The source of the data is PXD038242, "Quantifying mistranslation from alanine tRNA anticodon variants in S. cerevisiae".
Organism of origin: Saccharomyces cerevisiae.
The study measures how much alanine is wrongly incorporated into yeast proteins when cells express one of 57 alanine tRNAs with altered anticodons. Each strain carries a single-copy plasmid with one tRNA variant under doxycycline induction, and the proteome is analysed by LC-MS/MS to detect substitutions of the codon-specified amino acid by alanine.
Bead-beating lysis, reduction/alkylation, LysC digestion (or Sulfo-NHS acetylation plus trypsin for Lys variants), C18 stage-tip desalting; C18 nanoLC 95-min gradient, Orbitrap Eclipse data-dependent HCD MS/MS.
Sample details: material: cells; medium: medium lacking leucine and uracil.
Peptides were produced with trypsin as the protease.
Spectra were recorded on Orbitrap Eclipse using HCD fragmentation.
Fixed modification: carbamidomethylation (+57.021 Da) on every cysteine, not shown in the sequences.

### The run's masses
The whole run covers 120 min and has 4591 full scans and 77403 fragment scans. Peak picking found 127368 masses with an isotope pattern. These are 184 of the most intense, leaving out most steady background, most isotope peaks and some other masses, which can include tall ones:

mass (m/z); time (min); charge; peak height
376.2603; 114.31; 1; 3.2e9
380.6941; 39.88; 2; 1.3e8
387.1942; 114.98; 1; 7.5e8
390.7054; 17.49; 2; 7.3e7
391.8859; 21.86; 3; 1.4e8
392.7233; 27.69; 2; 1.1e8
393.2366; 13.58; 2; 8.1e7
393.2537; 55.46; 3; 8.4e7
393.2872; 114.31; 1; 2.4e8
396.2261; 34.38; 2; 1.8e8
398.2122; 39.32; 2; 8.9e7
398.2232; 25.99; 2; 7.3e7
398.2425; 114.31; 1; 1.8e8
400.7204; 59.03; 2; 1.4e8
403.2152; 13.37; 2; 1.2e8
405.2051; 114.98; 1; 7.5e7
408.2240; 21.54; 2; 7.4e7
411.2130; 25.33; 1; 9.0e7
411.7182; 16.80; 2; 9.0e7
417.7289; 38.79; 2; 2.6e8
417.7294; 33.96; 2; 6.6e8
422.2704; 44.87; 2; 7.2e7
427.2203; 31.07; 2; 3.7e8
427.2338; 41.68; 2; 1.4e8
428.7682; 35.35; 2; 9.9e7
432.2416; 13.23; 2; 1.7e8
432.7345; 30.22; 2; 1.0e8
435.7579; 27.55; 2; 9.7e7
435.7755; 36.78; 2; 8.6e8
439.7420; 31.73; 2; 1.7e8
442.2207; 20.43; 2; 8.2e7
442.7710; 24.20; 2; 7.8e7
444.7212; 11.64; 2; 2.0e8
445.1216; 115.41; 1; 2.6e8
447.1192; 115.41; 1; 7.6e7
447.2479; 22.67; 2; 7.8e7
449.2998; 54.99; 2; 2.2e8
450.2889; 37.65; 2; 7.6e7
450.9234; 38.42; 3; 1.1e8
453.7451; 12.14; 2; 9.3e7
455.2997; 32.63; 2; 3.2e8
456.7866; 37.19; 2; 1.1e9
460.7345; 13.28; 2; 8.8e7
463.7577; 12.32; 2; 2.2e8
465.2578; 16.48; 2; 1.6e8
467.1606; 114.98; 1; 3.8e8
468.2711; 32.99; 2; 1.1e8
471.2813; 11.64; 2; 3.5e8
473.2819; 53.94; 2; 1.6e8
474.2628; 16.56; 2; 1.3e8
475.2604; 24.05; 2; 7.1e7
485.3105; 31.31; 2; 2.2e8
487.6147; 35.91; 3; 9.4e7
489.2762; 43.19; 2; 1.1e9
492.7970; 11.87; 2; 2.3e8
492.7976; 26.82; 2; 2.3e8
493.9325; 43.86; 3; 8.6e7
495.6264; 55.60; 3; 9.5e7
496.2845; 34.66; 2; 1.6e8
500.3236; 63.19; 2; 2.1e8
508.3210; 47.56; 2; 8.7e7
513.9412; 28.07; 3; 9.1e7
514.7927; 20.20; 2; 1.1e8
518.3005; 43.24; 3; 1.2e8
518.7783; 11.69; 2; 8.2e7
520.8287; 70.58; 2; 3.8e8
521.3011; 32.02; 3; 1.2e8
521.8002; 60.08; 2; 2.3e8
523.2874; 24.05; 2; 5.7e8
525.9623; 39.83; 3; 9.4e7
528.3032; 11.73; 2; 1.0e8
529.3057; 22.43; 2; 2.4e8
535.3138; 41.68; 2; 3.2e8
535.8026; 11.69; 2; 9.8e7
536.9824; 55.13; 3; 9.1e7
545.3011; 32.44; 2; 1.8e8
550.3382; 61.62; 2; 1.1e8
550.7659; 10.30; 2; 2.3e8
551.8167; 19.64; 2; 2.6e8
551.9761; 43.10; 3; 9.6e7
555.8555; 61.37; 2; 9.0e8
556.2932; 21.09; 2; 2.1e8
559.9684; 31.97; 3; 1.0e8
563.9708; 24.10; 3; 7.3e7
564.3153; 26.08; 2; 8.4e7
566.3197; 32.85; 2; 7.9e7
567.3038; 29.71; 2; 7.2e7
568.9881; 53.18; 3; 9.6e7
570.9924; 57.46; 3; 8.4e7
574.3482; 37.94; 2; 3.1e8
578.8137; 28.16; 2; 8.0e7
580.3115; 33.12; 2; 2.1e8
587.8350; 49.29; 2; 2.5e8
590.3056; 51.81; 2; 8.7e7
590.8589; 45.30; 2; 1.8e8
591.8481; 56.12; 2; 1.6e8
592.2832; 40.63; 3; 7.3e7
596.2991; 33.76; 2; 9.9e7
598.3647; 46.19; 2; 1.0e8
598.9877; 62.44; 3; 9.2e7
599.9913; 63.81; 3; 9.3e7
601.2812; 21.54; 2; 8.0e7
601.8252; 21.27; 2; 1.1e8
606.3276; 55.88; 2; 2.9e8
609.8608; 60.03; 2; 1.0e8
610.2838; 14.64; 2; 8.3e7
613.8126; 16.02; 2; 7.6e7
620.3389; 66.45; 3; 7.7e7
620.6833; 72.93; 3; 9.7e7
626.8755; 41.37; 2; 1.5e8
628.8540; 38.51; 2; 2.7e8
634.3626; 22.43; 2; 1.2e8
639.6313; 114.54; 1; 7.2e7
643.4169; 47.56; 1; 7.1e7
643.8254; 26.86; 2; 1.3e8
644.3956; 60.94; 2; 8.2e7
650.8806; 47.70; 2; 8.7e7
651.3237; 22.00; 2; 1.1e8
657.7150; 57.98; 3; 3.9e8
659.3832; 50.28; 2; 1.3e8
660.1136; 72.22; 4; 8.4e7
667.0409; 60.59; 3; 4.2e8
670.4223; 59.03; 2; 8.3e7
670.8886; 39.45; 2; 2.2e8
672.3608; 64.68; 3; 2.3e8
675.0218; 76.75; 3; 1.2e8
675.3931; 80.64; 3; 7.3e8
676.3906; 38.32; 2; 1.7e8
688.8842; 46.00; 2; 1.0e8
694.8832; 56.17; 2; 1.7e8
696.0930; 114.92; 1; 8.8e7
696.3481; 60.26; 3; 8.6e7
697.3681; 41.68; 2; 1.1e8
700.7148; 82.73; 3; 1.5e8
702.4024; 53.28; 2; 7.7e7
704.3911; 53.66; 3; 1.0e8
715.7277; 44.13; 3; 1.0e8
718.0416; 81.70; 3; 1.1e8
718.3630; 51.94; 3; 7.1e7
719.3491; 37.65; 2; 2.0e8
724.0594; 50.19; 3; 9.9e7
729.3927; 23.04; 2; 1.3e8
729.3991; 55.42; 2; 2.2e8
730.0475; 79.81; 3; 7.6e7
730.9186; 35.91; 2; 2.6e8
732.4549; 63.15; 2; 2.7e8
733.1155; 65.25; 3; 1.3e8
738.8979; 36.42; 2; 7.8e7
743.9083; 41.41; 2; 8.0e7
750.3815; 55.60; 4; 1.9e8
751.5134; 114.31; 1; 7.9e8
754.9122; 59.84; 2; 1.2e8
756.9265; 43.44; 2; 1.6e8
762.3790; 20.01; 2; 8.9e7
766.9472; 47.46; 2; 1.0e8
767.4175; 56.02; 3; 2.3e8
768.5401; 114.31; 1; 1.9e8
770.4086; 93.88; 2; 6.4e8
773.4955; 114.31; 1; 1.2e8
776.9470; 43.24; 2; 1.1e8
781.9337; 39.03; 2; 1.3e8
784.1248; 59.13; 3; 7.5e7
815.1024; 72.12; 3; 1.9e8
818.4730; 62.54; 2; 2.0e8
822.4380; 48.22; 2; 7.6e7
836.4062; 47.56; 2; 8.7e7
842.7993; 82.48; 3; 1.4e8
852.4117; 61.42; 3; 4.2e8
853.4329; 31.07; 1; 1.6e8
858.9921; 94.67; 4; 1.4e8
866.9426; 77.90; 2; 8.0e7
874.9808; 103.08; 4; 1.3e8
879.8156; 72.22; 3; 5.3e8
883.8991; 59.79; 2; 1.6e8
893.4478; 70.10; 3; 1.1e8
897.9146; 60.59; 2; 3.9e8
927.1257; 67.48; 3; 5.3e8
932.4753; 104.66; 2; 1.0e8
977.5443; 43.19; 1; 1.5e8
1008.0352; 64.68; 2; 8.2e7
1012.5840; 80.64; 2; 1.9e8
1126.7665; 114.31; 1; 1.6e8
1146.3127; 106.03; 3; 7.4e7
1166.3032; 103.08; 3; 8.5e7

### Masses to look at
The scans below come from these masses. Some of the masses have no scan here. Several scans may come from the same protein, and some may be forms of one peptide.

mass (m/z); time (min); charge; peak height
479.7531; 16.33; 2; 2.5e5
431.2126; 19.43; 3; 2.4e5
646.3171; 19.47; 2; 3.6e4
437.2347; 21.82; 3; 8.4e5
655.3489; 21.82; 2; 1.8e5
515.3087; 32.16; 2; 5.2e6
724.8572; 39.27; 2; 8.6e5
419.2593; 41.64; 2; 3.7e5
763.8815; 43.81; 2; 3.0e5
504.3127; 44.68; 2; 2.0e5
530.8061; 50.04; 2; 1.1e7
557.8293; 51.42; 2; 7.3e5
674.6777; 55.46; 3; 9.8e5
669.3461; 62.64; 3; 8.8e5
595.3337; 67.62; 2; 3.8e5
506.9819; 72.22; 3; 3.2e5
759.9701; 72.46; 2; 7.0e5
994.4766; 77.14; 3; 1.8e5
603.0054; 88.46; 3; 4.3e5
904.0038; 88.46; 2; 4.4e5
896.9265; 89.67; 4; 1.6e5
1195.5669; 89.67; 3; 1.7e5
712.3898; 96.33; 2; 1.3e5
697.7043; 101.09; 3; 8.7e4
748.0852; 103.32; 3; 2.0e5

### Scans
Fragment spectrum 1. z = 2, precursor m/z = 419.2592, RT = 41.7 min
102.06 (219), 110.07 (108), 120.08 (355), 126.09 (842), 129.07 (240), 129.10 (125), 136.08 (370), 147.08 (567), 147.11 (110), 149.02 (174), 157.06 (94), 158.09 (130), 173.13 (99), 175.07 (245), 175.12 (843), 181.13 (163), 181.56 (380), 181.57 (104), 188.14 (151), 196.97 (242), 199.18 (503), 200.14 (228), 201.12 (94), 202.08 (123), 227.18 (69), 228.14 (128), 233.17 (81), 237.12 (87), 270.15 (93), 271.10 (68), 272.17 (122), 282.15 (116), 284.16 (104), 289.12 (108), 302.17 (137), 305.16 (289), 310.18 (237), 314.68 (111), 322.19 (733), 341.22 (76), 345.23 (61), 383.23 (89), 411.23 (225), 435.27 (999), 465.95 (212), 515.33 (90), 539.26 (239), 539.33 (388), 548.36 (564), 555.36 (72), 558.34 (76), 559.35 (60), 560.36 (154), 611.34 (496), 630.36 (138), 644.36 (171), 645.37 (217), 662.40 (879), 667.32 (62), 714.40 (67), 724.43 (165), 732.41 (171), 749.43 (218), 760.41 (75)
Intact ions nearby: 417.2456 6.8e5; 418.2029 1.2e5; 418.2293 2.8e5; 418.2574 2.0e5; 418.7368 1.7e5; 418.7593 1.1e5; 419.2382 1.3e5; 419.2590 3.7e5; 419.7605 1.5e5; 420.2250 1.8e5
Marked peaks:
147.11: y1
310.18: y2
411.23: y3
611.34: y5
724.43: y6
227.18: b2
129.10: y1-18
199.18: a2
136.08: imm Y
Sequence: IISLTYK - 0.90
Source protein: 26S proteasome regulatory subunit RPN3 (RPN3, P40016)

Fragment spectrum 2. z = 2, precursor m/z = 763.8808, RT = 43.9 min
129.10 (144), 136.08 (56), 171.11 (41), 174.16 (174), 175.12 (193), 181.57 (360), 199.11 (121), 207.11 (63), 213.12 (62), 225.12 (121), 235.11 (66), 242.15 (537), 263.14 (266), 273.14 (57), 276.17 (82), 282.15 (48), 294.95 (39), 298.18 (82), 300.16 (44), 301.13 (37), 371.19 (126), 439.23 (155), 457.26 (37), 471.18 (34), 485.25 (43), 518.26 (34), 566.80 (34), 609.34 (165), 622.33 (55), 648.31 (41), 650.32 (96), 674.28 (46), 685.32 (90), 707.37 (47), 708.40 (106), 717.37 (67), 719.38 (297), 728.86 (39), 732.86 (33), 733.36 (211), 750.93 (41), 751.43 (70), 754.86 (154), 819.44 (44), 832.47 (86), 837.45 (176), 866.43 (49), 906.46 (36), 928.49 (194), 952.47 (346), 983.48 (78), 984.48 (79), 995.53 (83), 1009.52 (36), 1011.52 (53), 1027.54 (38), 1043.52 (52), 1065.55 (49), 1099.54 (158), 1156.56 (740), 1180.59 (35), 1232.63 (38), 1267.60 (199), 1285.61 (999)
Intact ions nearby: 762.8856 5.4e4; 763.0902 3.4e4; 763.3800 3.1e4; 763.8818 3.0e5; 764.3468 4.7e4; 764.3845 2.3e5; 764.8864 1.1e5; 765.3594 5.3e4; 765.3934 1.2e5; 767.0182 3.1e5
Marked peaks:
175.12: y1
276.17: y2
439.23: y3
609.34: y4
708.40: y5
837.45: y6
952.47: y7
1099.54: y8
1156.56: y9
1285.61: y10
242.15: b2
371.19: b3
819.44: y6-18
1267.60: y10-18
225.12: b2-17
282.15: int(K(+42.01)E-18)
300.16: int(K(+42.01)E)
136.08: imm Y
Sequence: AK(+42.01)EGFDEVK(+42.01)YTR - 0.90
Source protein: ATP-dependent DNA helicase MPH1 (MPH1, P40562)

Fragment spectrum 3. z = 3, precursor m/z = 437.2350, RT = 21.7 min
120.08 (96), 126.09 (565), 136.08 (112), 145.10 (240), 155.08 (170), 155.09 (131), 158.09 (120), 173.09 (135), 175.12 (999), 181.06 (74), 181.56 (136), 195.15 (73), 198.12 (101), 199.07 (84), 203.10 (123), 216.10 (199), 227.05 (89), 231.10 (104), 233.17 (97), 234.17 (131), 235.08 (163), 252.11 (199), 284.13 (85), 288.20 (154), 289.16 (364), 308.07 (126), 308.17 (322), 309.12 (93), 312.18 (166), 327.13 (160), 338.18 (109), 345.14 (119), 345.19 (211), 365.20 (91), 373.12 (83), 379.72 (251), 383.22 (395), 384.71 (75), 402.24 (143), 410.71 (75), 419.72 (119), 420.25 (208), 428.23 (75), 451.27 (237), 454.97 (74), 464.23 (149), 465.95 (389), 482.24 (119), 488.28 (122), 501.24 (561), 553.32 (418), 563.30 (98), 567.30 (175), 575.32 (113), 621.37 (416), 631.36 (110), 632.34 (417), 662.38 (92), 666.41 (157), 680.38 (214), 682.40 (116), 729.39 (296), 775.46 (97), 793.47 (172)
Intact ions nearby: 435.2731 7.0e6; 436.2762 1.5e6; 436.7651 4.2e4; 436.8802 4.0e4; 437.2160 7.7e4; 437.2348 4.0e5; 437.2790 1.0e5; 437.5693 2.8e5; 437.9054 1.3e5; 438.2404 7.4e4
Marked peaks:
175.12: y1
288.20: y2
488.28: y4
575.32: y5
632.34: y6
729.39: y7
365.20: y7^2
308.17: b2
482.24: b4
158.09: y1-17
464.23: b4-18
563.30: b5-18
216.10: int(GSA)
345.14: int(GSAE)
126.09: imm K(ac)-17
Sequence: HK(+42.01)SSVPGSAELR - 0.95
Source protein: 26S proteasome regulatory subunit RPN3 (RPN3, P40016)

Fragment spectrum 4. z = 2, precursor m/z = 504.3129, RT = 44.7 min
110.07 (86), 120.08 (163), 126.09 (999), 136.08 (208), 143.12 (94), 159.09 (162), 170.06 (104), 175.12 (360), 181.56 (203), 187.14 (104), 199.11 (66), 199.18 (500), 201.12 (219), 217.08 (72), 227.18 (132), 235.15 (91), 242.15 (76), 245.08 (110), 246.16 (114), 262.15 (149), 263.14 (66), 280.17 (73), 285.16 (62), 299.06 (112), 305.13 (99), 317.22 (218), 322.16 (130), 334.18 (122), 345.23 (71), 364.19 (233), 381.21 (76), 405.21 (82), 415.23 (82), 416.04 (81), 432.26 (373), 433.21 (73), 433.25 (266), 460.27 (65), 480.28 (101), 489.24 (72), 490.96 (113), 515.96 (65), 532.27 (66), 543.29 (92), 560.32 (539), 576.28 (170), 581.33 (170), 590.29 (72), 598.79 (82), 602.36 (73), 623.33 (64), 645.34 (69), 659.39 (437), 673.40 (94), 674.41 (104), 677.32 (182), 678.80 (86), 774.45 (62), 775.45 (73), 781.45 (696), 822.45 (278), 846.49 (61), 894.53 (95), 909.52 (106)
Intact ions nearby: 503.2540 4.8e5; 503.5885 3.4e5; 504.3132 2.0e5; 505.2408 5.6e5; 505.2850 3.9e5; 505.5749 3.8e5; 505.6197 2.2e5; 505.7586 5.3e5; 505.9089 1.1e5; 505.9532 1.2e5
Marked peaks:
317.22: y2
480.28: y3
581.33: y4
781.45: y6
894.53: y7
227.18: b2
199.18: a2
126.09: imm K(ac)-17
136.08: imm Y
143.12: imm K(ac)
Sequence: IISLTYK(+42.01)K - 0.40; alternatively IISLTYKK(+42.01) - 0.35
Source protein: 26S proteasome regulatory subunit RPN3 (RPN3, P40016), if the peptide is right

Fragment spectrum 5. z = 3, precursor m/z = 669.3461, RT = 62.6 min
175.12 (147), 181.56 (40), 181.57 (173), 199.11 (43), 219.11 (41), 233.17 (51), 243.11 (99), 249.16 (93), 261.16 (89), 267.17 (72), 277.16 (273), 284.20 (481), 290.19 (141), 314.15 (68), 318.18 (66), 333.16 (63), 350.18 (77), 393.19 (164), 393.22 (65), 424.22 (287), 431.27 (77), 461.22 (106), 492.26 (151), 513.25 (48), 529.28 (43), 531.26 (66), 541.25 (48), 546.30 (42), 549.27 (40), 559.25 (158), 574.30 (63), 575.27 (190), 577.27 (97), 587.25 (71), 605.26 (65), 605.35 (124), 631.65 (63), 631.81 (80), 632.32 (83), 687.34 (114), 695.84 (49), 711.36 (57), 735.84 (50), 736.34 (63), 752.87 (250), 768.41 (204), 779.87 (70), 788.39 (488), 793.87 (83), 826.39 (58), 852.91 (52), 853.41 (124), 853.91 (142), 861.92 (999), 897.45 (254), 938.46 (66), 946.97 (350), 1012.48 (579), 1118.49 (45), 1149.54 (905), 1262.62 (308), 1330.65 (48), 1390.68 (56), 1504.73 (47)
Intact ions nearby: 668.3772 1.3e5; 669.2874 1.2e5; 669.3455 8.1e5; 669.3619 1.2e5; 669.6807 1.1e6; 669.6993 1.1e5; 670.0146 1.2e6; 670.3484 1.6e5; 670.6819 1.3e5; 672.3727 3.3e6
Marked peaks:
175.12: y1
393.19: y3
492.26: y4
605.35: y5
768.41: y6
897.45: y7
1012.48: y8
1149.54: y9
575.27: y9^2
1262.62: y10
631.81: y10^2
1390.68: y11
695.84: y11^2
1504.73: y12
752.87: y12^2
788.39: y13^2
861.92: y14^2
946.97: y15^2
631.65: y15^3
284.20: b2
431.27: b3
687.34: y11-17^2
779.87: y13-17^2
852.91: y14-18^2
853.41: y14-17^2
938.46: y15-17^2
267.17: b2-17
219.11: int(FA)
243.11: int(NQ)
249.16: int(YL-28)
277.16: int(YL)
290.19: int(K(+42.01)F-28)
314.15: int(ANQ)
318.18: int(K(+42.01)F)
333.16: int(FAN)
461.22: int(FANQ)
632.32: y10^2 isotope
853.91: y14-17^2 isotope
Sequence: IK(+42.01)FANQLHDEYLVSMR - 0.99
Source protein: 26S proteasome regulatory subunit RPN3 (RPN3, P40016)

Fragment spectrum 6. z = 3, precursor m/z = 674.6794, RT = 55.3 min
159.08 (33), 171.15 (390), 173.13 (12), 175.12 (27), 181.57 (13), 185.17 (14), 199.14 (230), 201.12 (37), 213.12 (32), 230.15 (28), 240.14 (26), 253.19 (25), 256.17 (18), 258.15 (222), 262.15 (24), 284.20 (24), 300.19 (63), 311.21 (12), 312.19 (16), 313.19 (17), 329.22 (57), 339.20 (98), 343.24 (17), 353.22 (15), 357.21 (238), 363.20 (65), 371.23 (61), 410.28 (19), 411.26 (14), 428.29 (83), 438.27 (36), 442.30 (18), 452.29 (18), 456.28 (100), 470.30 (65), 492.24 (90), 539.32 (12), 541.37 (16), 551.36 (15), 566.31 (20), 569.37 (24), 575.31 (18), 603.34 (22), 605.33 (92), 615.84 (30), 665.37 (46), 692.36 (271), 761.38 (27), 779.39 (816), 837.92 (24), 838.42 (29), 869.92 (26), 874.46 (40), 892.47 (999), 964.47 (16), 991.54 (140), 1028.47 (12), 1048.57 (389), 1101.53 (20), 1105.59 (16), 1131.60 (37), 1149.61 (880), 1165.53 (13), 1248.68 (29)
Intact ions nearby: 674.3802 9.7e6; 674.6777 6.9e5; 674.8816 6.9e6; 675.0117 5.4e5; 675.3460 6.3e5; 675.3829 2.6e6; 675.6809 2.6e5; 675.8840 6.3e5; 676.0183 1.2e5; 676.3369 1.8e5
Compared with scan 5, this peptide measures about 16.00 Da heavier. Recurring here: that scan's b2 and y1. Moved by the same mass, divided by the ion's charge: that scan's y8 to 1028.47, y9 to 1165.53, y14^2 to 869.92.
Marked peaks:
175.12: y1
1028.47: y8
1165.53: y9
869.92: y14^2
284.20: b2
964.47: y8-64
1101.53: y9-64
837.92: y14-64^2
838.42: y14-64^2 isotope
Sequence: IK(+42.01)FANQLHDEYLVSM(+15.99)R - 0.80; alternatively (+42.01)-IKFANQLHDEYLVSM(+15.99)R - 0.10
Source protein: 26S proteasome regulatory subunit RPN3 (RPN3, P40016)

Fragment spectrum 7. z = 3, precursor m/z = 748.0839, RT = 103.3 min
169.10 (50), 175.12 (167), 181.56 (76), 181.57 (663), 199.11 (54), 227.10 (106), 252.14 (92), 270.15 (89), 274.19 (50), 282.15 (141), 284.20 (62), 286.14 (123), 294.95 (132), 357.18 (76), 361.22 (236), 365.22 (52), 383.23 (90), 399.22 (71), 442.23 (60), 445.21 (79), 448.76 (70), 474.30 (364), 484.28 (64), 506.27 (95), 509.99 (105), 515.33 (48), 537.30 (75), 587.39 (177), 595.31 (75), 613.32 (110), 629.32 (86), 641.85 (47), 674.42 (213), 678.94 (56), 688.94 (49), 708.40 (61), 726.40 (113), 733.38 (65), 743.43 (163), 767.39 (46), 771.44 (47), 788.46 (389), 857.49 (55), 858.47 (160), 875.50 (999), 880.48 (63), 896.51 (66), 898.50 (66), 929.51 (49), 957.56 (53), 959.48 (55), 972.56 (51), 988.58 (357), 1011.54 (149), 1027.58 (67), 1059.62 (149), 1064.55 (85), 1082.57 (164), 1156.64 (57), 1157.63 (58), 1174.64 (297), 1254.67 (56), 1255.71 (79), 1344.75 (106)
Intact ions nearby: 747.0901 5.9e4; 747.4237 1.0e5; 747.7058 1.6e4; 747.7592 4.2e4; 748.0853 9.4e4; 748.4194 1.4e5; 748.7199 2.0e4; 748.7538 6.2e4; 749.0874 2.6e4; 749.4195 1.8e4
Marked peaks:
175.12: y1
274.19: y2
361.22: y3
474.30: y4
587.39: y5
674.42: y6
788.46: y7
875.50: y8
988.58: y9
1059.62: y10
1174.64: y11
1344.75: y12
270.15: b3
442.23: b5
898.50: b9
1254.67: b12
771.44: y7-17
857.49: y8-18
858.47: y8-17
1156.64: y11-18
252.14: b3-18
537.30: b6-18
767.39: b8-18
880.48: b9-18
169.10: int(PA)
199.11: int(TP)
284.20: int(LK(+42.01))
286.14: int(K(+42.01)D)
357.18: int(K(+42.01)DA)
383.23: int(PATL)
399.22: int(LK(+42.01)D)
484.28: int(PATLT)
613.32: int(PATLTE)
1157.63: y11-18 isotope
Sequence: ATPATLTELK(+42.01)DALSNSILSVR - 0.99
Source protein: Mediator of RNA polymerase II transcription subunit 20 (SRB2, P34162)

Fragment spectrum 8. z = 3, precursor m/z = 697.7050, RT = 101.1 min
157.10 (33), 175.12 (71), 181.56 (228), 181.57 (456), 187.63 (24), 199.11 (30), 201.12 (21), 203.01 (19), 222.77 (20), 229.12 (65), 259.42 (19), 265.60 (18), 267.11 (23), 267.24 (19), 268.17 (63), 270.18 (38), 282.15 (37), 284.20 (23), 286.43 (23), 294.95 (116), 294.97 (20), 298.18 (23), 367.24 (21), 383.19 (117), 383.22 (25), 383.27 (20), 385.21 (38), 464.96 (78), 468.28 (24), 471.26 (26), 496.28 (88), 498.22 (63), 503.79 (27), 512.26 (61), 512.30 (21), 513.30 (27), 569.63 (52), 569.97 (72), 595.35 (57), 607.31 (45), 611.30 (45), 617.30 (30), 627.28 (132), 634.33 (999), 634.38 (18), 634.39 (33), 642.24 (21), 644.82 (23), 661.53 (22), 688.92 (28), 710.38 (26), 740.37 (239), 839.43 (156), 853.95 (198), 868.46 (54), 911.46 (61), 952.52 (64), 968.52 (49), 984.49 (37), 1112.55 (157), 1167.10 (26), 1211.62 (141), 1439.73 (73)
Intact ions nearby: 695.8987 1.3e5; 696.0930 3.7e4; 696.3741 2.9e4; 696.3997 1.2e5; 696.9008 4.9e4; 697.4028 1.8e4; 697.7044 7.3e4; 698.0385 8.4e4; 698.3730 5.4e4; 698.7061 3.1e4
Marked peaks:
175.12: y1
383.22: y3
512.26: y4
627.28: y5
740.37: y6
839.43: y7
952.52: y8
1112.55: y9
1211.62: y10
1439.73: y12
853.95: y14^2
911.46: y15^2
157.10: b2
270.18: b3
385.21: b4
383.19: int(DPK(+42.01))
496.28: int(LDPK(+42.01))
498.22: int(DPK(+42.01)D)
595.35: int(PK(+42.01)DIV)
Sequence: GVLDPK(+42.01)DIVCLVIDEAHR - 0.99
Source protein: ATP-dependent DNA helicase MPH1 (MPH1, P40562)

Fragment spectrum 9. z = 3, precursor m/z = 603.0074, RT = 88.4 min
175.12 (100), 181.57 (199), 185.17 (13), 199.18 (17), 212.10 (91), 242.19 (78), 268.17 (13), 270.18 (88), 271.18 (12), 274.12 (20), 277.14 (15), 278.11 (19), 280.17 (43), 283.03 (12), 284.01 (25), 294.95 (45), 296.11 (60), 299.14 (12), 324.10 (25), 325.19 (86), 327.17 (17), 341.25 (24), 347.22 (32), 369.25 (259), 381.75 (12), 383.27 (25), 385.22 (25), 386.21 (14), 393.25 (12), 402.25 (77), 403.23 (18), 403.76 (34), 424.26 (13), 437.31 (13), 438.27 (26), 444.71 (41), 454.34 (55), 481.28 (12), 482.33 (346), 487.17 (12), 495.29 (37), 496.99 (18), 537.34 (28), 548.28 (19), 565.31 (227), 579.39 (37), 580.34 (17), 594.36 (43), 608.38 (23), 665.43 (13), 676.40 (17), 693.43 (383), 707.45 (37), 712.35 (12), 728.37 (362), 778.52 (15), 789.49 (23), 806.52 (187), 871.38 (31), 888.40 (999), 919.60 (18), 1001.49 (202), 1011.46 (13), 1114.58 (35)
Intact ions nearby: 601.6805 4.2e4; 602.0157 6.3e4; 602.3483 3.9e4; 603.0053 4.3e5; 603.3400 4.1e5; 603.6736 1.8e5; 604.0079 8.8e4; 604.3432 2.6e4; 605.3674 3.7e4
Marked peaks:
175.12: y1
402.25: y3
565.31: y4
728.37: y5
888.40: y6
444.71: y6^2
1001.49: y7
1114.58: y8
270.18: b2
369.25: b3
482.33: b4
579.39: b5
693.43: b6
347.22: b6^2
806.52: b7
403.76: b7^2
919.60: b8
271.18: y2-17
385.22: y3-17
548.28: y4-17
871.38: y6-17
676.40: b6-17
789.49: b7-17
242.19: a2
341.25: a3
454.34: a4
665.43: a6
778.52: a7
212.10: int(PN)
274.12: int(LC)
278.11: int(YN)
296.11: int(CY-28)
324.10: int(CY)
325.19: int(IPN)
424.26: int(VIPN)
438.27: int(IPNL)
487.17: int(CYY)
Sequence: K(+42.01)VVIPNLLCYYNLR - 0.90; alternatively (+42.01)-KVVIPNLLCYYNLR - 0.05
Source protein: 26S proteasome regulatory subunit RPN3 (RPN3, P40016)

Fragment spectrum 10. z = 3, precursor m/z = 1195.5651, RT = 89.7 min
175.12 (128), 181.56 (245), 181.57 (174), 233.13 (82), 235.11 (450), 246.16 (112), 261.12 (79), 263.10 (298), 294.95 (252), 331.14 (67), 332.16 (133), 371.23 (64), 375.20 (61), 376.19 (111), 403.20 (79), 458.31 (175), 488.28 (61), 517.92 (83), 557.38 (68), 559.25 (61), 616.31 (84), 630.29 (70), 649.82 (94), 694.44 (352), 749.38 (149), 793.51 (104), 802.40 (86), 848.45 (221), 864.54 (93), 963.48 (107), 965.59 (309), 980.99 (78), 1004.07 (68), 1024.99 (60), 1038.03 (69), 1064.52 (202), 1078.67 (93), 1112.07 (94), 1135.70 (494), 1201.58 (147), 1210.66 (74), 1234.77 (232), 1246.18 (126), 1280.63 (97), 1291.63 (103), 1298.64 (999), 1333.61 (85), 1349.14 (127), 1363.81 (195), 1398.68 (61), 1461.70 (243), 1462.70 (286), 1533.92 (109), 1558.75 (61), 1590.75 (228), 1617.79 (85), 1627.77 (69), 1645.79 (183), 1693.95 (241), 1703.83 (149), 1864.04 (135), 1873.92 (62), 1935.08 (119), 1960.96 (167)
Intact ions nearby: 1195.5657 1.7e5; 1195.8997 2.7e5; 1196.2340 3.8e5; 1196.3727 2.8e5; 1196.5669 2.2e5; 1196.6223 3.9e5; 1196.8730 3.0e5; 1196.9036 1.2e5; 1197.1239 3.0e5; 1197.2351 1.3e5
Marked peaks:
175.12: y1
246.16: y2
375.20: y3
488.28: y4
749.38: y7
848.45: y8
963.48: y9
1064.52: y10
1201.58: y11
1298.64: y12
649.82: y12^2
1461.70: y13
1590.75: y14
1703.83: y15
1873.92: y16
1960.96: y17
980.99: y17^2
1462.70: y26^2
263.10: b2
376.19: b3
1280.63: y12-18
235.11: a2
233.13: int(YP-28)
261.12: int(YP)
371.23: int(ISK(+42.01))
Sequence: DFLNNGEVDSASDFISK(+42.01)LEYPHTDVSSSLEAR - 0.99
Source protein: 26S proteasome regulatory subunit RPN3 (RPN3, P40016)

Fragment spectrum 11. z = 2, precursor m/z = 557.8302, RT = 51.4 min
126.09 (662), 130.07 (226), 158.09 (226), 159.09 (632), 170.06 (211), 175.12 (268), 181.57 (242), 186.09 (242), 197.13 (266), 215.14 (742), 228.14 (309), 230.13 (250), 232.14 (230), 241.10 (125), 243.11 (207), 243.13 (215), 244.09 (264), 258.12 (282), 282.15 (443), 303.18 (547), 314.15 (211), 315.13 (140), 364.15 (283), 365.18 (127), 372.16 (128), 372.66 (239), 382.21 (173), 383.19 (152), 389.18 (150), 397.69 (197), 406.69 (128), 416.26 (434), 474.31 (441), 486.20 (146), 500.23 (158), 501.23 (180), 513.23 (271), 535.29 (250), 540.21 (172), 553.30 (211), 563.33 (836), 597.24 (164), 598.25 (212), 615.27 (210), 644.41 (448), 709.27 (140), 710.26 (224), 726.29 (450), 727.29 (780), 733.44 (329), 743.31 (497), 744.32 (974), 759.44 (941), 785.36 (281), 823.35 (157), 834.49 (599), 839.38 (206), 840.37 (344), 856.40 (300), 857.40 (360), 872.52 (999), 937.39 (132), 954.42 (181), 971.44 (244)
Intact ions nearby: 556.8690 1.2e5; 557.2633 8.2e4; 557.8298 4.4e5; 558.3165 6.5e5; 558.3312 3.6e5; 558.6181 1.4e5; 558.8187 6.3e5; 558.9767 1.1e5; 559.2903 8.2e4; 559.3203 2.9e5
Marked peaks:
175.12: y1
474.31: y4
644.41: y5
759.44: y6
872.52: y7
243.13: b2
158.09: y1-17
215.14: a2
126.09: imm K(ac)-17
Sequence: EILDK(+42.01)SLVR - 0.99
Source protein: Serine/threonine-protein phosphatase 2A activator 1 (RRD1, P40454)

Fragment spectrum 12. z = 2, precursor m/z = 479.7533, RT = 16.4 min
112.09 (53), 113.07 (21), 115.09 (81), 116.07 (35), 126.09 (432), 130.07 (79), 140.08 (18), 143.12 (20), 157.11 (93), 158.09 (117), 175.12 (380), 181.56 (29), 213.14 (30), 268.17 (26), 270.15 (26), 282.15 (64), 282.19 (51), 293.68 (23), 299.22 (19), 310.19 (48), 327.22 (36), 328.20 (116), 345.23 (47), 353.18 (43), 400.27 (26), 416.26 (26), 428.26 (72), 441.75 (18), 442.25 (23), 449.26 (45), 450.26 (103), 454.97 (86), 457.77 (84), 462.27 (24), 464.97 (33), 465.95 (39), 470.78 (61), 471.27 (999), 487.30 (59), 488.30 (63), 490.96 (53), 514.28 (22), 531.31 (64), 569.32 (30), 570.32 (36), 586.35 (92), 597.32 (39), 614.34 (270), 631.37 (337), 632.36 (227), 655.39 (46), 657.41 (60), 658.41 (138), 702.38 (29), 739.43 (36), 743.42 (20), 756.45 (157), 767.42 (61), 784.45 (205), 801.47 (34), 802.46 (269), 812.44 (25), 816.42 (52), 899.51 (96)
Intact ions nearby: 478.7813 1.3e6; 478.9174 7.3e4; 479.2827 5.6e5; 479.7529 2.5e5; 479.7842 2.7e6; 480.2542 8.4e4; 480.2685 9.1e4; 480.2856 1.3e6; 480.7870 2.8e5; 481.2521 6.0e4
Marked peaks:
175.12: y1
702.38: y5
816.42: y6
157.11: y1-18
158.09: y1-17
570.32: y4-17
115.09: a2
112.09: imm R-17
126.09: imm K(ac)-17
143.12: imm K(ac)
Sequence: AANDK(+42.01)LER - 0.90
Source protein: ATP-dependent DNA helicase MPH1 (MPH1, P40562)

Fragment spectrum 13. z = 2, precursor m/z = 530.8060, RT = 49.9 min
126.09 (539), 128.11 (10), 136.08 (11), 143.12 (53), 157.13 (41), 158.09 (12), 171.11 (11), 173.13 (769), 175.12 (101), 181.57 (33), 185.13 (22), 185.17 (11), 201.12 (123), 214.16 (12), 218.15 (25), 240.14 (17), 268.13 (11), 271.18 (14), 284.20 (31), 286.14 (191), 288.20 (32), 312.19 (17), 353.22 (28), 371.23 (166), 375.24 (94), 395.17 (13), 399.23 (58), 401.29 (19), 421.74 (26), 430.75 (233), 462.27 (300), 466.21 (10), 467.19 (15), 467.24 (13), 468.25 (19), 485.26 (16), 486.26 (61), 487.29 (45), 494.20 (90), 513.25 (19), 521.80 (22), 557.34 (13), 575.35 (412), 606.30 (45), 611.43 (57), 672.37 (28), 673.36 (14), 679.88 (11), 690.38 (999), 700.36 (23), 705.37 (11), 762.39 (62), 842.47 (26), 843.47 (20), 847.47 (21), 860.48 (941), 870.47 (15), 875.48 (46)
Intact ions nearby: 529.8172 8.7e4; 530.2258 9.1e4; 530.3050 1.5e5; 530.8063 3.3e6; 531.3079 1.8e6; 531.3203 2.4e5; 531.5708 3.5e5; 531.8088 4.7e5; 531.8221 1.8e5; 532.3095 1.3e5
Marked peaks:
175.12: y1
288.20: y2
375.24: y3
462.27: y4
575.35: y5
690.38: y6
860.48: y7
430.75: y7^2
487.29: y8^2
201.12: b2
371.23: b3
486.26: b4
158.09: y1-17
271.18: y2-17
557.34: y5-18
672.37: y6-18
673.36: y6-17
842.47: y7-18
843.47: y7-17
421.74: y7-18^2
353.22: b3-18
468.25: b4-18
173.13: a2
521.80: precursor-18^2
284.20: int(LK(+42.01))
286.14: int(K(+42.01)D)
399.23: int(LK(+42.01)D)
126.09: imm K(ac)-17
143.12: imm K(ac)
Sequence: SLK(+42.01)DLSSLR - 0.99
Source protein: 26S proteasome regulatory subunit RPN3 (RPN3, P40016)

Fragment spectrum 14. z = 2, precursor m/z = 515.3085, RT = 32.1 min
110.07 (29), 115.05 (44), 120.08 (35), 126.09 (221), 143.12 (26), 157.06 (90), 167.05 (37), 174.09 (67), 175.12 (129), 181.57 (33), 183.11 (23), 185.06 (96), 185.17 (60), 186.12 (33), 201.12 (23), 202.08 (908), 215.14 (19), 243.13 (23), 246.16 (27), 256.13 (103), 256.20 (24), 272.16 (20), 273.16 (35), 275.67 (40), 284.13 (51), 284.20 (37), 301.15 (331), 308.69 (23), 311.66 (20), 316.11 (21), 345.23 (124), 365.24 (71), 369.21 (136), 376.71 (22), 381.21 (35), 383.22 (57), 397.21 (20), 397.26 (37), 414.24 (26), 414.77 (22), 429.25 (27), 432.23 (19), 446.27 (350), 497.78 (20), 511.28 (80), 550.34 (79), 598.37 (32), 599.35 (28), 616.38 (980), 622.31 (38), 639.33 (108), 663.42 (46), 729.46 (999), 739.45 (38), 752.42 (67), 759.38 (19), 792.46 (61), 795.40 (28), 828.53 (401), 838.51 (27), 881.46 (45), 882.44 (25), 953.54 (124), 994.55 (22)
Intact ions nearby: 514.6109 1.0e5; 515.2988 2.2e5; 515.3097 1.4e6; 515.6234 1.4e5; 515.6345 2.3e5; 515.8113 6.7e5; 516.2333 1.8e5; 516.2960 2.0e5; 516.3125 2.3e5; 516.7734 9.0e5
Marked peaks:
175.12: y1
345.23: y3
446.27: y4
616.38: y5
308.69: y5^2
729.46: y6
365.24: y6^2
828.53: y7
414.77: y7^2
202.08: b2
301.15: b3
414.24: b4
429.25: y4-17
598.37: y5-18
599.35: y5-17
185.06: b2-17
284.13: b3-17
397.21: b4-17
174.09: a2
273.16: a3
256.20: int(IK(+42.01)-28)
272.16: int(K(+42.01)T)
284.20: int(IK(+42.01))
126.09: imm K(ac)-17
143.12: imm K(ac)
Sequence: SNVIK(+42.01)TGIR - 0.99
Source protein: 26S proteasome regulatory subunit RPN3 (RPN3, P40016)

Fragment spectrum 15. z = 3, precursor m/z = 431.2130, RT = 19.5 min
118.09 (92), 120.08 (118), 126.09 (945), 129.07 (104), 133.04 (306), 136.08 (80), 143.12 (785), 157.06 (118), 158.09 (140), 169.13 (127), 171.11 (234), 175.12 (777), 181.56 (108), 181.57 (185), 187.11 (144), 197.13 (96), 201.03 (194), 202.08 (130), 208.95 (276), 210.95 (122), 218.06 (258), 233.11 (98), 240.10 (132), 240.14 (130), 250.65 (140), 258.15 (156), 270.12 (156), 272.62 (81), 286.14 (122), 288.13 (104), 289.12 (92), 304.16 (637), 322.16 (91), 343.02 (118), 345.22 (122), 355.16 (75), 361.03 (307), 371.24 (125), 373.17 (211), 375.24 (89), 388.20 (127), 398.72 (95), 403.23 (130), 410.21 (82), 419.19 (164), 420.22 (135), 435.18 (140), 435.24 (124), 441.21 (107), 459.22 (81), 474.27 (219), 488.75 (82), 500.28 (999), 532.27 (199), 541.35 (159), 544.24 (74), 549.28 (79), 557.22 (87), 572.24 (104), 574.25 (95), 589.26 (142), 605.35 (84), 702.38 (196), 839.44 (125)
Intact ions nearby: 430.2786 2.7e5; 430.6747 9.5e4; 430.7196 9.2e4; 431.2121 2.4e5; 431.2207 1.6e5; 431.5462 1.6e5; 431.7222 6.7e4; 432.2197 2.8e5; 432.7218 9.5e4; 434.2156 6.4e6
Marked peaks:
175.12: y1
304.16: y2
419.19: y3
532.27: y4
702.38: y5
839.44: y6
420.22: y6^2
488.75: y7^2
388.20: y8^3
158.09: y1-17
435.18: b3-18
572.24: b4-18
288.13: a2
126.09: imm K(ac)-17
143.12: imm K(ac)
Sequence: EWHHK(+42.01)LDER - 0.99
Source protein: Serine/threonine-protein phosphatase 2A activator 1 (RRD1, P40454)

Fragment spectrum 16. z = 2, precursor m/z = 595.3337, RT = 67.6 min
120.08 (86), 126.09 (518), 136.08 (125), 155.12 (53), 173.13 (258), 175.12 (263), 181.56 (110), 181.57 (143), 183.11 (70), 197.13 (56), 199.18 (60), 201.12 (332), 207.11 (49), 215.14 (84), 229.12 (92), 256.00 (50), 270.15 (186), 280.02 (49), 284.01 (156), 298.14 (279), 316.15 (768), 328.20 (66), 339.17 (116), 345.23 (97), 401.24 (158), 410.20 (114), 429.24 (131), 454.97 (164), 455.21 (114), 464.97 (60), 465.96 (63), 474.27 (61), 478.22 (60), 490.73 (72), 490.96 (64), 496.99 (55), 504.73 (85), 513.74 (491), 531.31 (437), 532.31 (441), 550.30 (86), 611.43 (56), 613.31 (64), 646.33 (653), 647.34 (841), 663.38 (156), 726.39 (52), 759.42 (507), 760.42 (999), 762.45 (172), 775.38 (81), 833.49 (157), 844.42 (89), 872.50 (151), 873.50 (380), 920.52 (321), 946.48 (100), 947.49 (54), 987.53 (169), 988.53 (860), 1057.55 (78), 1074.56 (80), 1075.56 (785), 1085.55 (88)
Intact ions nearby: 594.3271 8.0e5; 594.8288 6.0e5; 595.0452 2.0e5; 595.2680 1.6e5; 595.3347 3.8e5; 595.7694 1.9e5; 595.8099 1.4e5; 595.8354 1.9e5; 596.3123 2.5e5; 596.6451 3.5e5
Marked peaks:
175.12: y1
550.30: y4
663.38: y5
762.45: y6
833.49: y7
920.52: y8
270.15: b2
339.17: b3-18
410.20: b4-18
120.08: imm F
126.09: imm K(ac)-17
Sequence: (+42.01)-GK(+42.01)SAVIFVER - 0.90
Source protein: Mediator of RNA polymerase II transcription subunit 20 (SRB2, P34162)

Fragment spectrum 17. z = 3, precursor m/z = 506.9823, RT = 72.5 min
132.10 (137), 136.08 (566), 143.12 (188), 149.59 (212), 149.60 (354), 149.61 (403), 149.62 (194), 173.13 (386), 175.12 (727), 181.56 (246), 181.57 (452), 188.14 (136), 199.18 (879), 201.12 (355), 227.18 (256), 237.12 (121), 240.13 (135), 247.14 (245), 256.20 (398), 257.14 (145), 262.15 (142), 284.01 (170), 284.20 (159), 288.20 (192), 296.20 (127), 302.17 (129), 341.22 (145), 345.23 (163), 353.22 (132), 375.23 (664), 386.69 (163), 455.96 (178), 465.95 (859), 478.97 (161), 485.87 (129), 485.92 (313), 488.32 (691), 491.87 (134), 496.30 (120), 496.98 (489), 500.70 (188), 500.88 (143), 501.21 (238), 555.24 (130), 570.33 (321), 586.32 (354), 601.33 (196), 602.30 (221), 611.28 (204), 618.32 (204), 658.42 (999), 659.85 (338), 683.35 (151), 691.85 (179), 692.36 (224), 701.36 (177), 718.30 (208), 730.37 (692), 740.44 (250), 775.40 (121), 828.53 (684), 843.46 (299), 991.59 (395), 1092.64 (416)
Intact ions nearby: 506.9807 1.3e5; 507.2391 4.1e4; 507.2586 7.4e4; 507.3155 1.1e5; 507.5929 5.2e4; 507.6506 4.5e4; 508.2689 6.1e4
Relative to scan 1, this peptide measures about 681.42 Da heavier. The peaks in common include scan 1's b2. Moved by the same mass: that scan's y1 to 828.53 (y6 here), y2 to 991.59 (y7 here), y3 to 1092.64 (y8 here).
Marked peaks:
175.12: y1
288.20: y2
375.23: y3
488.32: y4
658.42: y5
828.53: y6
991.59: y7
496.30: y7^2
1092.64: y8
227.18: b2
296.20: b3-18
199.18: a2
302.17: int(SLT)
136.08: imm Y
143.12: imm K(ac)
Sequence: IISLTYK(+42.01)K(+42.01)ISLR - 0.90
Source protein: 26S proteasome regulatory subunit RPN3 (RPN3, P40016)

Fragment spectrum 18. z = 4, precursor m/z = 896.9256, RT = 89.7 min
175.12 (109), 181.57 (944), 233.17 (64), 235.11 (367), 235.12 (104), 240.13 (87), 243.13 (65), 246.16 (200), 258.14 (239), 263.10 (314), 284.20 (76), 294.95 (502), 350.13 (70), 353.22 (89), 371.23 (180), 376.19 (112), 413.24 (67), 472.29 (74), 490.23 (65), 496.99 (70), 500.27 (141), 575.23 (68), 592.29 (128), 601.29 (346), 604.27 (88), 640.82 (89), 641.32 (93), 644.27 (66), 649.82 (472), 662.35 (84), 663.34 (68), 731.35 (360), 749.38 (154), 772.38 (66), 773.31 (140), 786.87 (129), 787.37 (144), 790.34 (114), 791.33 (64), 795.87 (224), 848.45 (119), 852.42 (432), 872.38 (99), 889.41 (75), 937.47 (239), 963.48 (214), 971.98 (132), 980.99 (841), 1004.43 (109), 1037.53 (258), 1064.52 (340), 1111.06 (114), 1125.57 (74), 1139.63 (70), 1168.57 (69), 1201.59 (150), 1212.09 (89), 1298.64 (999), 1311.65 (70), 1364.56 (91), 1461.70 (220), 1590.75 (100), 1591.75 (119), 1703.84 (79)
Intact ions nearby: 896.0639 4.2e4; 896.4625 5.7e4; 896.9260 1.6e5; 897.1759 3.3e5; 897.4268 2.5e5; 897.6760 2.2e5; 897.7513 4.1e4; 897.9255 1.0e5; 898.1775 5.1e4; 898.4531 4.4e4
Same neutral mass as scan 10, at another charge and at about the same time. Shared peaks include scan 10's y10, y11, y12, y12^2, y13, y14, y15 and y17^2.
Marked peaks:
175.12: y1
246.16: y2
662.35: y6
749.38: y7
848.45: y8
963.48: y9
1064.52: y10
1201.59: y11
601.29: y11^2
1298.64: y12
649.82: y12^2
1461.70: y13
731.35: y13^2
1590.75: y14
795.87: y14^2
1703.84: y15
852.42: y15^2
937.47: y16^2
980.99: y17^2
1037.53: y18^2
1111.06: y19^2
1168.57: y20^2
1212.09: y21^2
263.10: b2
376.19: b3
490.23: b4
604.27: b5
790.34: b7
889.41: b8
1004.43: b9
1364.56: b13
592.29: y11-18^2
640.82: y12-18^2
786.87: y14-18^2
971.98: y17-18^2
644.27: b6-17
773.31: b7-17
872.38: b8-17
235.11: a2
235.12: int(PH)
240.13: int(SK(+42.01)-18)
243.13: int(LE)
258.14: int(SK(+42.01))
284.20: int(K(+42.01)L)
350.13: int(SDF)
353.22: int(ISK(+42.01)-18)
371.23: int(ISK(+42.01))
413.24: int(K(+42.01)LE)
500.27: int(SK(+42.01)LE)
641.32: y12-18^2 isotope
787.37: y14-18^2 isotope
1591.75: y14 isotope
Sequence: DFLNNGEVDSASDFISK(+42.01)LEYPHTDVSSSLEAR - 0.99
Source protein: 26S proteasome regulatory subunit RPN3 (RPN3, P40016)

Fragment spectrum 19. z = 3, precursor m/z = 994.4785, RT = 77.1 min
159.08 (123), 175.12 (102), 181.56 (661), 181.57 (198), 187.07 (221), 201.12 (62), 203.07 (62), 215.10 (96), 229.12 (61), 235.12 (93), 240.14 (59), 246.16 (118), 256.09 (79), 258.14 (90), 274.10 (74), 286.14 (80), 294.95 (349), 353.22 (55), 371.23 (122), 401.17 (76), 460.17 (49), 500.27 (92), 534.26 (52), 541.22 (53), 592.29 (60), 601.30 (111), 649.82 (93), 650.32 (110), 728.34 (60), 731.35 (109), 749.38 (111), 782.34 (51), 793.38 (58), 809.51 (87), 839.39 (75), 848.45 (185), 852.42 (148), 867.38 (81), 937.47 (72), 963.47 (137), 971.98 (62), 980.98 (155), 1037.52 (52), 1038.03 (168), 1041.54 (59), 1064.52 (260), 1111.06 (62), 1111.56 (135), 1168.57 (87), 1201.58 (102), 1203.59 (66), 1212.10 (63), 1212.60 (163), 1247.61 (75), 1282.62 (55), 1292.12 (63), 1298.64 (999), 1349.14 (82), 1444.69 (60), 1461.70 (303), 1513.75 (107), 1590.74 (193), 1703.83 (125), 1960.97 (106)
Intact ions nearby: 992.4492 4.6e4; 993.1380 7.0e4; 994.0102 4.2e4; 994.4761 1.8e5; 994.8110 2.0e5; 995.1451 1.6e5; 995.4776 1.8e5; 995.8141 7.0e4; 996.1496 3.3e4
Relative to scan 18, this peptide measures about 603.26 Da lighter. The peaks in common include scan 18's y15, y15^2, y16^2, y17^2, y18^2, y19^2, y20^2 and y21^2. Moved by the same mass: scan 18's b9 to 401.17 (b4 here).
Marked peaks:
175.12: y1
246.16: y2
749.38: y7
848.45: y8
963.47: y9
1064.52: y10
1201.58: y11
601.30: y11^2
1298.64: y12
649.82: y12^2
1461.70: y13
731.35: y13^2
1590.74: y14
1703.83: y15
852.42: y15^2
937.47: y16^2
1960.97: y17
980.98: y17^2
1037.52: y18^2
1111.06: y19^2
1168.57: y20^2
1212.10: y21^2
1247.61: y22^2
187.07: b2
286.14: b3
401.17: b4
592.29: y11-18^2
1444.69: y13-17
971.98: y17-18^2
1203.59: y21-17^2
1282.62: y23-17^2
541.22: b6-18
159.08: a2
258.14: a3
201.12: int(IS)
203.07: int(DS)
215.10: int(VD)
229.12: int(EV)
235.12: int(PH)
256.09: int(DSA-18)
274.10: int(DSA)
353.22: int(ISK(+42.01)-18)
371.23: int(ISK(+42.01))
500.27: int(SK(+42.01)LE)
650.32: y12^2 isotope
1111.56: y19^2 isotope
1212.60: y21^2 isotope
Sequence: GEVDSASDFISK(+42.01)LEYPHTDVSSSLEAR - 0.99
Source protein: 26S proteasome regulatory subunit RPN3 (RPN3, P40016)

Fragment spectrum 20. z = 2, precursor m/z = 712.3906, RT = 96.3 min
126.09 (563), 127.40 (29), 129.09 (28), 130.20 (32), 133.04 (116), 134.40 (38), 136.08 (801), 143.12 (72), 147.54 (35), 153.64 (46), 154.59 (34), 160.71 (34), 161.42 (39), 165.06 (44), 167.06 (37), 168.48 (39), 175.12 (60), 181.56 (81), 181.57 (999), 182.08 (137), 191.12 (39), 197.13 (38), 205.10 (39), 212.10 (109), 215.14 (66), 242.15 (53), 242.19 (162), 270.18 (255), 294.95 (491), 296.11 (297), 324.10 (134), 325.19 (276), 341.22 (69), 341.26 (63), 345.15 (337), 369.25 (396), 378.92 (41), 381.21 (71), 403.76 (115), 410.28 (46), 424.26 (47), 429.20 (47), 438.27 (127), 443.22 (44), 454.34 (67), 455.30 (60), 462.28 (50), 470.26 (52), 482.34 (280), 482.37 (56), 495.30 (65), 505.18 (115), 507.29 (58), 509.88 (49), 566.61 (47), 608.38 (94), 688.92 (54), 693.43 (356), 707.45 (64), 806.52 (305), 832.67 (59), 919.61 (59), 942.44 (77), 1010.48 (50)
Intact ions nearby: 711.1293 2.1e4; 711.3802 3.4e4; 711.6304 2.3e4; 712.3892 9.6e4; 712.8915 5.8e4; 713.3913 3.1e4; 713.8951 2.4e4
Against scan 9, the neutral mass is about 383.23 Da lighter. Recurring here: that scan's b2, b3, b4, b6, b7, b7^2 and b8. Shifted by that mass: that scan's y4 to 182.08 (y1 here), y5 to 345.15 (y2 here), y6 to 505.18 (y3 here).
Marked peaks:
182.08: y1
345.15: y2
505.18: y3
942.44: y7
270.18: b2
369.25: b3
482.34: b4
693.43: b6
806.52: b7
403.76: b7^2
919.61: b8
143.12: a1
242.19: a2
341.26: a3
454.34: a4
212.10: int(PN)
296.11: int(CY-28)
324.10: int(CY)
325.19: int(IPN)
341.22: int(NLL)
424.26: int(VIPN)
438.27: int(IPNL)
126.09: imm K(ac)-17
133.04: imm C(cam)
136.08: imm Y
Sequence: K(+42.01)VVIPNLLCYY - 0.99
Source protein: 26S proteasome regulatory subunit RPN3 (RPN3, P40016)

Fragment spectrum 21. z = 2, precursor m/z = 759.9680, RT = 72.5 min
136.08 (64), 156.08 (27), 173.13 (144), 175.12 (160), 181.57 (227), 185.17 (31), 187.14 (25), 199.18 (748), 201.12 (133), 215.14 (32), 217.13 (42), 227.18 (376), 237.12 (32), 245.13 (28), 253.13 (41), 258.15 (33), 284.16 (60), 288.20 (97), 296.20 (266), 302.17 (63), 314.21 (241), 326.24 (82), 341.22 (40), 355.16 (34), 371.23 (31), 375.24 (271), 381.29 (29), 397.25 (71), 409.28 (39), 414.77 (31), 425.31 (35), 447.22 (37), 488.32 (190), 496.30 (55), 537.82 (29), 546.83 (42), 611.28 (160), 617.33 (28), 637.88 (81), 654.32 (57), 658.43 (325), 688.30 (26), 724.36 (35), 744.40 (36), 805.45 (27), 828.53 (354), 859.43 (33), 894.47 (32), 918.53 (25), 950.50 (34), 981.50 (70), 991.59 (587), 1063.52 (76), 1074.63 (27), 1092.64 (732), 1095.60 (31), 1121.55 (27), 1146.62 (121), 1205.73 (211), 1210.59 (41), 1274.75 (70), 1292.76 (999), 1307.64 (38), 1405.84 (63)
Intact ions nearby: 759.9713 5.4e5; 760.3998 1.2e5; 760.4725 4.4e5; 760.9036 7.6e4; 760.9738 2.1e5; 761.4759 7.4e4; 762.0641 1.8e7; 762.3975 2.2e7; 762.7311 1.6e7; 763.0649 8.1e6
The same neutral mass as scan 17, at another charge and at about the same time. Shared peaks include that scan's y2, y3, y4, y5, y6, y7, y7^2 and y8.
Marked peaks:
175.12: y1
288.20: y2
375.24: y3
488.32: y4
658.43: y5
828.53: y6
414.77: y6^2
991.59: y7
496.30: y7^2
1092.64: y8
546.83: y8^2
1205.73: y9
1292.76: y10
1405.84: y11
227.18: b2
314.21: b3
1074.63: y8-18
537.82: y8-18^2
1274.75: y10-18
637.88: y10-18^2
296.20: b3-18
409.28: b4-18
199.18: a2
173.13: int(IS-28)
187.14: int(LT-28)
201.12: int(IS)
215.14: int(LT)
284.16: int(SLT-18)
302.17: int(SLT)
341.22: int(K(+42.01)K(+42.01))
371.23: int(K(+42.01)IS)
136.08: imm Y
Sequence: IISLTYK(+42.01)K(+42.01)ISLR - 0.90
Source protein: 26S proteasome regulatory subunit RPN3 (RPN3, P40016)

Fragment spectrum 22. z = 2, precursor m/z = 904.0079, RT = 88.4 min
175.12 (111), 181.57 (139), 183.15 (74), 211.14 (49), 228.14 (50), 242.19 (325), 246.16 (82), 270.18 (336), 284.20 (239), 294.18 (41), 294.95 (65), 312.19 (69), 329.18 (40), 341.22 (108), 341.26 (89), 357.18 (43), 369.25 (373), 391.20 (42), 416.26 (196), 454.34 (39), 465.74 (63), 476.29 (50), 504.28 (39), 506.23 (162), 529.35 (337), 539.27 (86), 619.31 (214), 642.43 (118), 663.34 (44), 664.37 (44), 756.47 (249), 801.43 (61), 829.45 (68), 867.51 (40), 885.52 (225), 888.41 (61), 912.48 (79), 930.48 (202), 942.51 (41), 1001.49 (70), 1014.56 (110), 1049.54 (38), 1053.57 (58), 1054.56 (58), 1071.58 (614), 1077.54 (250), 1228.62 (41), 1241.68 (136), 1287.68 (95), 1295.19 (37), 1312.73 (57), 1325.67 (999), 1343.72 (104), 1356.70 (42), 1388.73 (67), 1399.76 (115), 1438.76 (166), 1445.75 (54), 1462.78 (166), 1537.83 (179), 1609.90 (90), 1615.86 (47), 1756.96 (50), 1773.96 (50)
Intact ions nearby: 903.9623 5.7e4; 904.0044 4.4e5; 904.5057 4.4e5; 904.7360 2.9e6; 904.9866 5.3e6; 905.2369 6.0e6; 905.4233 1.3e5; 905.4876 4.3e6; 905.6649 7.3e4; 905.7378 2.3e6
Same neutral mass as scan 9, at another charge and at about the same time. The peaks in common include that scan's b2, b3, y1, y6 and y7.
Marked peaks:
175.12: y1
888.41: y6
1001.49: y7
1228.62: y9
1325.67: y10
663.34: y10^2
1438.76: y11
1537.83: y12
270.18: b2
369.25: b3
1388.73: b11-17
1615.86: b13-17
242.19: a2
341.26: a3
341.22: int(NLL)
391.20: int(YNL)
Sequence: K(+42.01)VVIPNLLCYYNLR - 0.99
Source protein: 26S proteasome regulatory subunit RPN3 (RPN3, P40016)

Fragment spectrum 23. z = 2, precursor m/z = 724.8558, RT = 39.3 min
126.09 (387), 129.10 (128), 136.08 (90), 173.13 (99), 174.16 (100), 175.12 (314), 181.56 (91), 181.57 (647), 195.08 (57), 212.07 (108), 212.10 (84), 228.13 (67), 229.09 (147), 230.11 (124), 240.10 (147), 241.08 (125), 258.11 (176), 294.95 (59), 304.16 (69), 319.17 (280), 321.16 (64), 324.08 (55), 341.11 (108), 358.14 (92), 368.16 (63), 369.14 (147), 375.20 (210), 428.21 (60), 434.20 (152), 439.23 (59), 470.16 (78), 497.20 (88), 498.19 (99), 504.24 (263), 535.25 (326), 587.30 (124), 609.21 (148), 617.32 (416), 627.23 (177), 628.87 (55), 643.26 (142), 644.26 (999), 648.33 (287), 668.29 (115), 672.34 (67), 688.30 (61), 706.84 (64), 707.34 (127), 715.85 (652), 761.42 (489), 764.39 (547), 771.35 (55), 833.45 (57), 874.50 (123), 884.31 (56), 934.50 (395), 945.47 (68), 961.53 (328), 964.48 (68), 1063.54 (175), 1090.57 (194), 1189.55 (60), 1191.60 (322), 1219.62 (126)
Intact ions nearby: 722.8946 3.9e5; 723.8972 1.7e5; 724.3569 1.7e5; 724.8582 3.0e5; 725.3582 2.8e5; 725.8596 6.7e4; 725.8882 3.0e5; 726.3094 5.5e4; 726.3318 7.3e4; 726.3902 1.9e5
Marked peaks:
175.12: y1
304.16: y2
375.20: y3
504.24: y4
617.32: y5
764.39: y6
934.50: y7
1063.54: y8
1191.60: y9
258.11: b2
945.47: b7
587.30: y9-18^2
240.10: b2-18
241.08: b2-17
368.16: b3-18
369.14: b3-17
497.20: b4-18
498.19: b4-17
668.29: b5-17
230.11: a2
715.85: precursor-18^2
428.21: int(QEK(+42.01))
126.09: imm K(ac)-17
Sequence: QEQEK(+42.01)FLEAER - 0.99
Source protein: ATP-dependent DNA helicase MPH1 (MPH1, P40562)

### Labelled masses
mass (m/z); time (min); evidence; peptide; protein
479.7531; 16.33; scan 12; AANDK(+42.01)LER; MPH1
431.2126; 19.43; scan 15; EWHHK(+42.01)LDER; RRD1
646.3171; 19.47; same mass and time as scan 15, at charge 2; EWHHK(+42.01)LDER; RRD1
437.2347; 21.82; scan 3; HK(+42.01)SSVPGSAELR; RPN3
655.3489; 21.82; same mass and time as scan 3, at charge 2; HK(+42.01)SSVPGSAELR; RPN3
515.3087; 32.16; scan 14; SNVIK(+42.01)TGIR; RPN3
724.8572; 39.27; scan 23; QEQEK(+42.01)FLEAER; MPH1
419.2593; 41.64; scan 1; IISLTYK; RPN3
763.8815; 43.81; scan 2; AK(+42.01)EGFDEVK(+42.01)YTR; MPH1
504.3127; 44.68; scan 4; IISLTYK(+42.01)K (only a guess); RPN3, if the peptide is right
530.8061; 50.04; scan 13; SLK(+42.01)DLSSLR; RPN3
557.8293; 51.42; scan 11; EILDK(+42.01)SLVR; RRD1
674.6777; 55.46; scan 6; IK(+42.01)FANQLHDEYLVSM(+15.99)R (site uncertain); RPN3
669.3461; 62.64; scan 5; IK(+42.01)FANQLHDEYLVSMR; RPN3
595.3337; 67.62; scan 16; (+42.01)-GK(+42.01)SAVIFVER; SRB2
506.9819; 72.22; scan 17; IISLTYK(+42.01)K(+42.01)ISLR; RPN3
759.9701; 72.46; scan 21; IISLTYK(+42.01)K(+42.01)ISLR; RPN3
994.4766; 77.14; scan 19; GEVDSASDFISK(+42.01)LEYPHTDVSSSLEAR; RPN3
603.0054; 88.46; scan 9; K(+42.01)VVIPNLLCYYNLR (site uncertain); RPN3
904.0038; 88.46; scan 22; K(+42.01)VVIPNLLCYYNLR; RPN3
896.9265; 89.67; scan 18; DFLNNGEVDSASDFISK(+42.01)LEYPHTDVSSSLEAR; RPN3
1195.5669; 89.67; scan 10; DFLNNGEVDSASDFISK(+42.01)LEYPHTDVSSSLEAR; RPN3
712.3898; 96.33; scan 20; K(+42.01)VVIPNLLCYY; RPN3
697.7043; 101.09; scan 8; GVLDPK(+42.01)DIVCLVIDEAHR; MPH1
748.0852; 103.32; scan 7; ATPATLTELK(+42.01)DALSNSILSVR; SRB2

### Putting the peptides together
- Scans 1, 3, 5, 6, 9, 10, 13, 14, 17, 18, 19, 20, 21 and 22: 10 peptides of 26S proteasome regulatory subunit RPN3 (RPN3, P40016). These scans cover residues 56-64, 100-111, 161-174, 240-271, 385-405 and 465-480 of its 523 residues. Scan 4 may belong here too.
- Scans 2, 8, 12 and 23: 4 peptides of ATP-dependent DNA helicase MPH1 (MPH1, P40562). These scans cover residues 196-213, 487-498, 514-524 and 528-535 of its 993 residues.
- Scans 7 and 16: 2 peptides of Mediator of RNA polymerase II transcription subunit 20 (SRB2, P34162). These scans cover residues 2-32 of its 210 residues.
- Scans 11 and 15: 2 peptides of Serine/threonine-protein phosphatase 2A activator 1 (RRD1, P40454). These scans cover residues 100-108 and 232-240 of its 393 residues.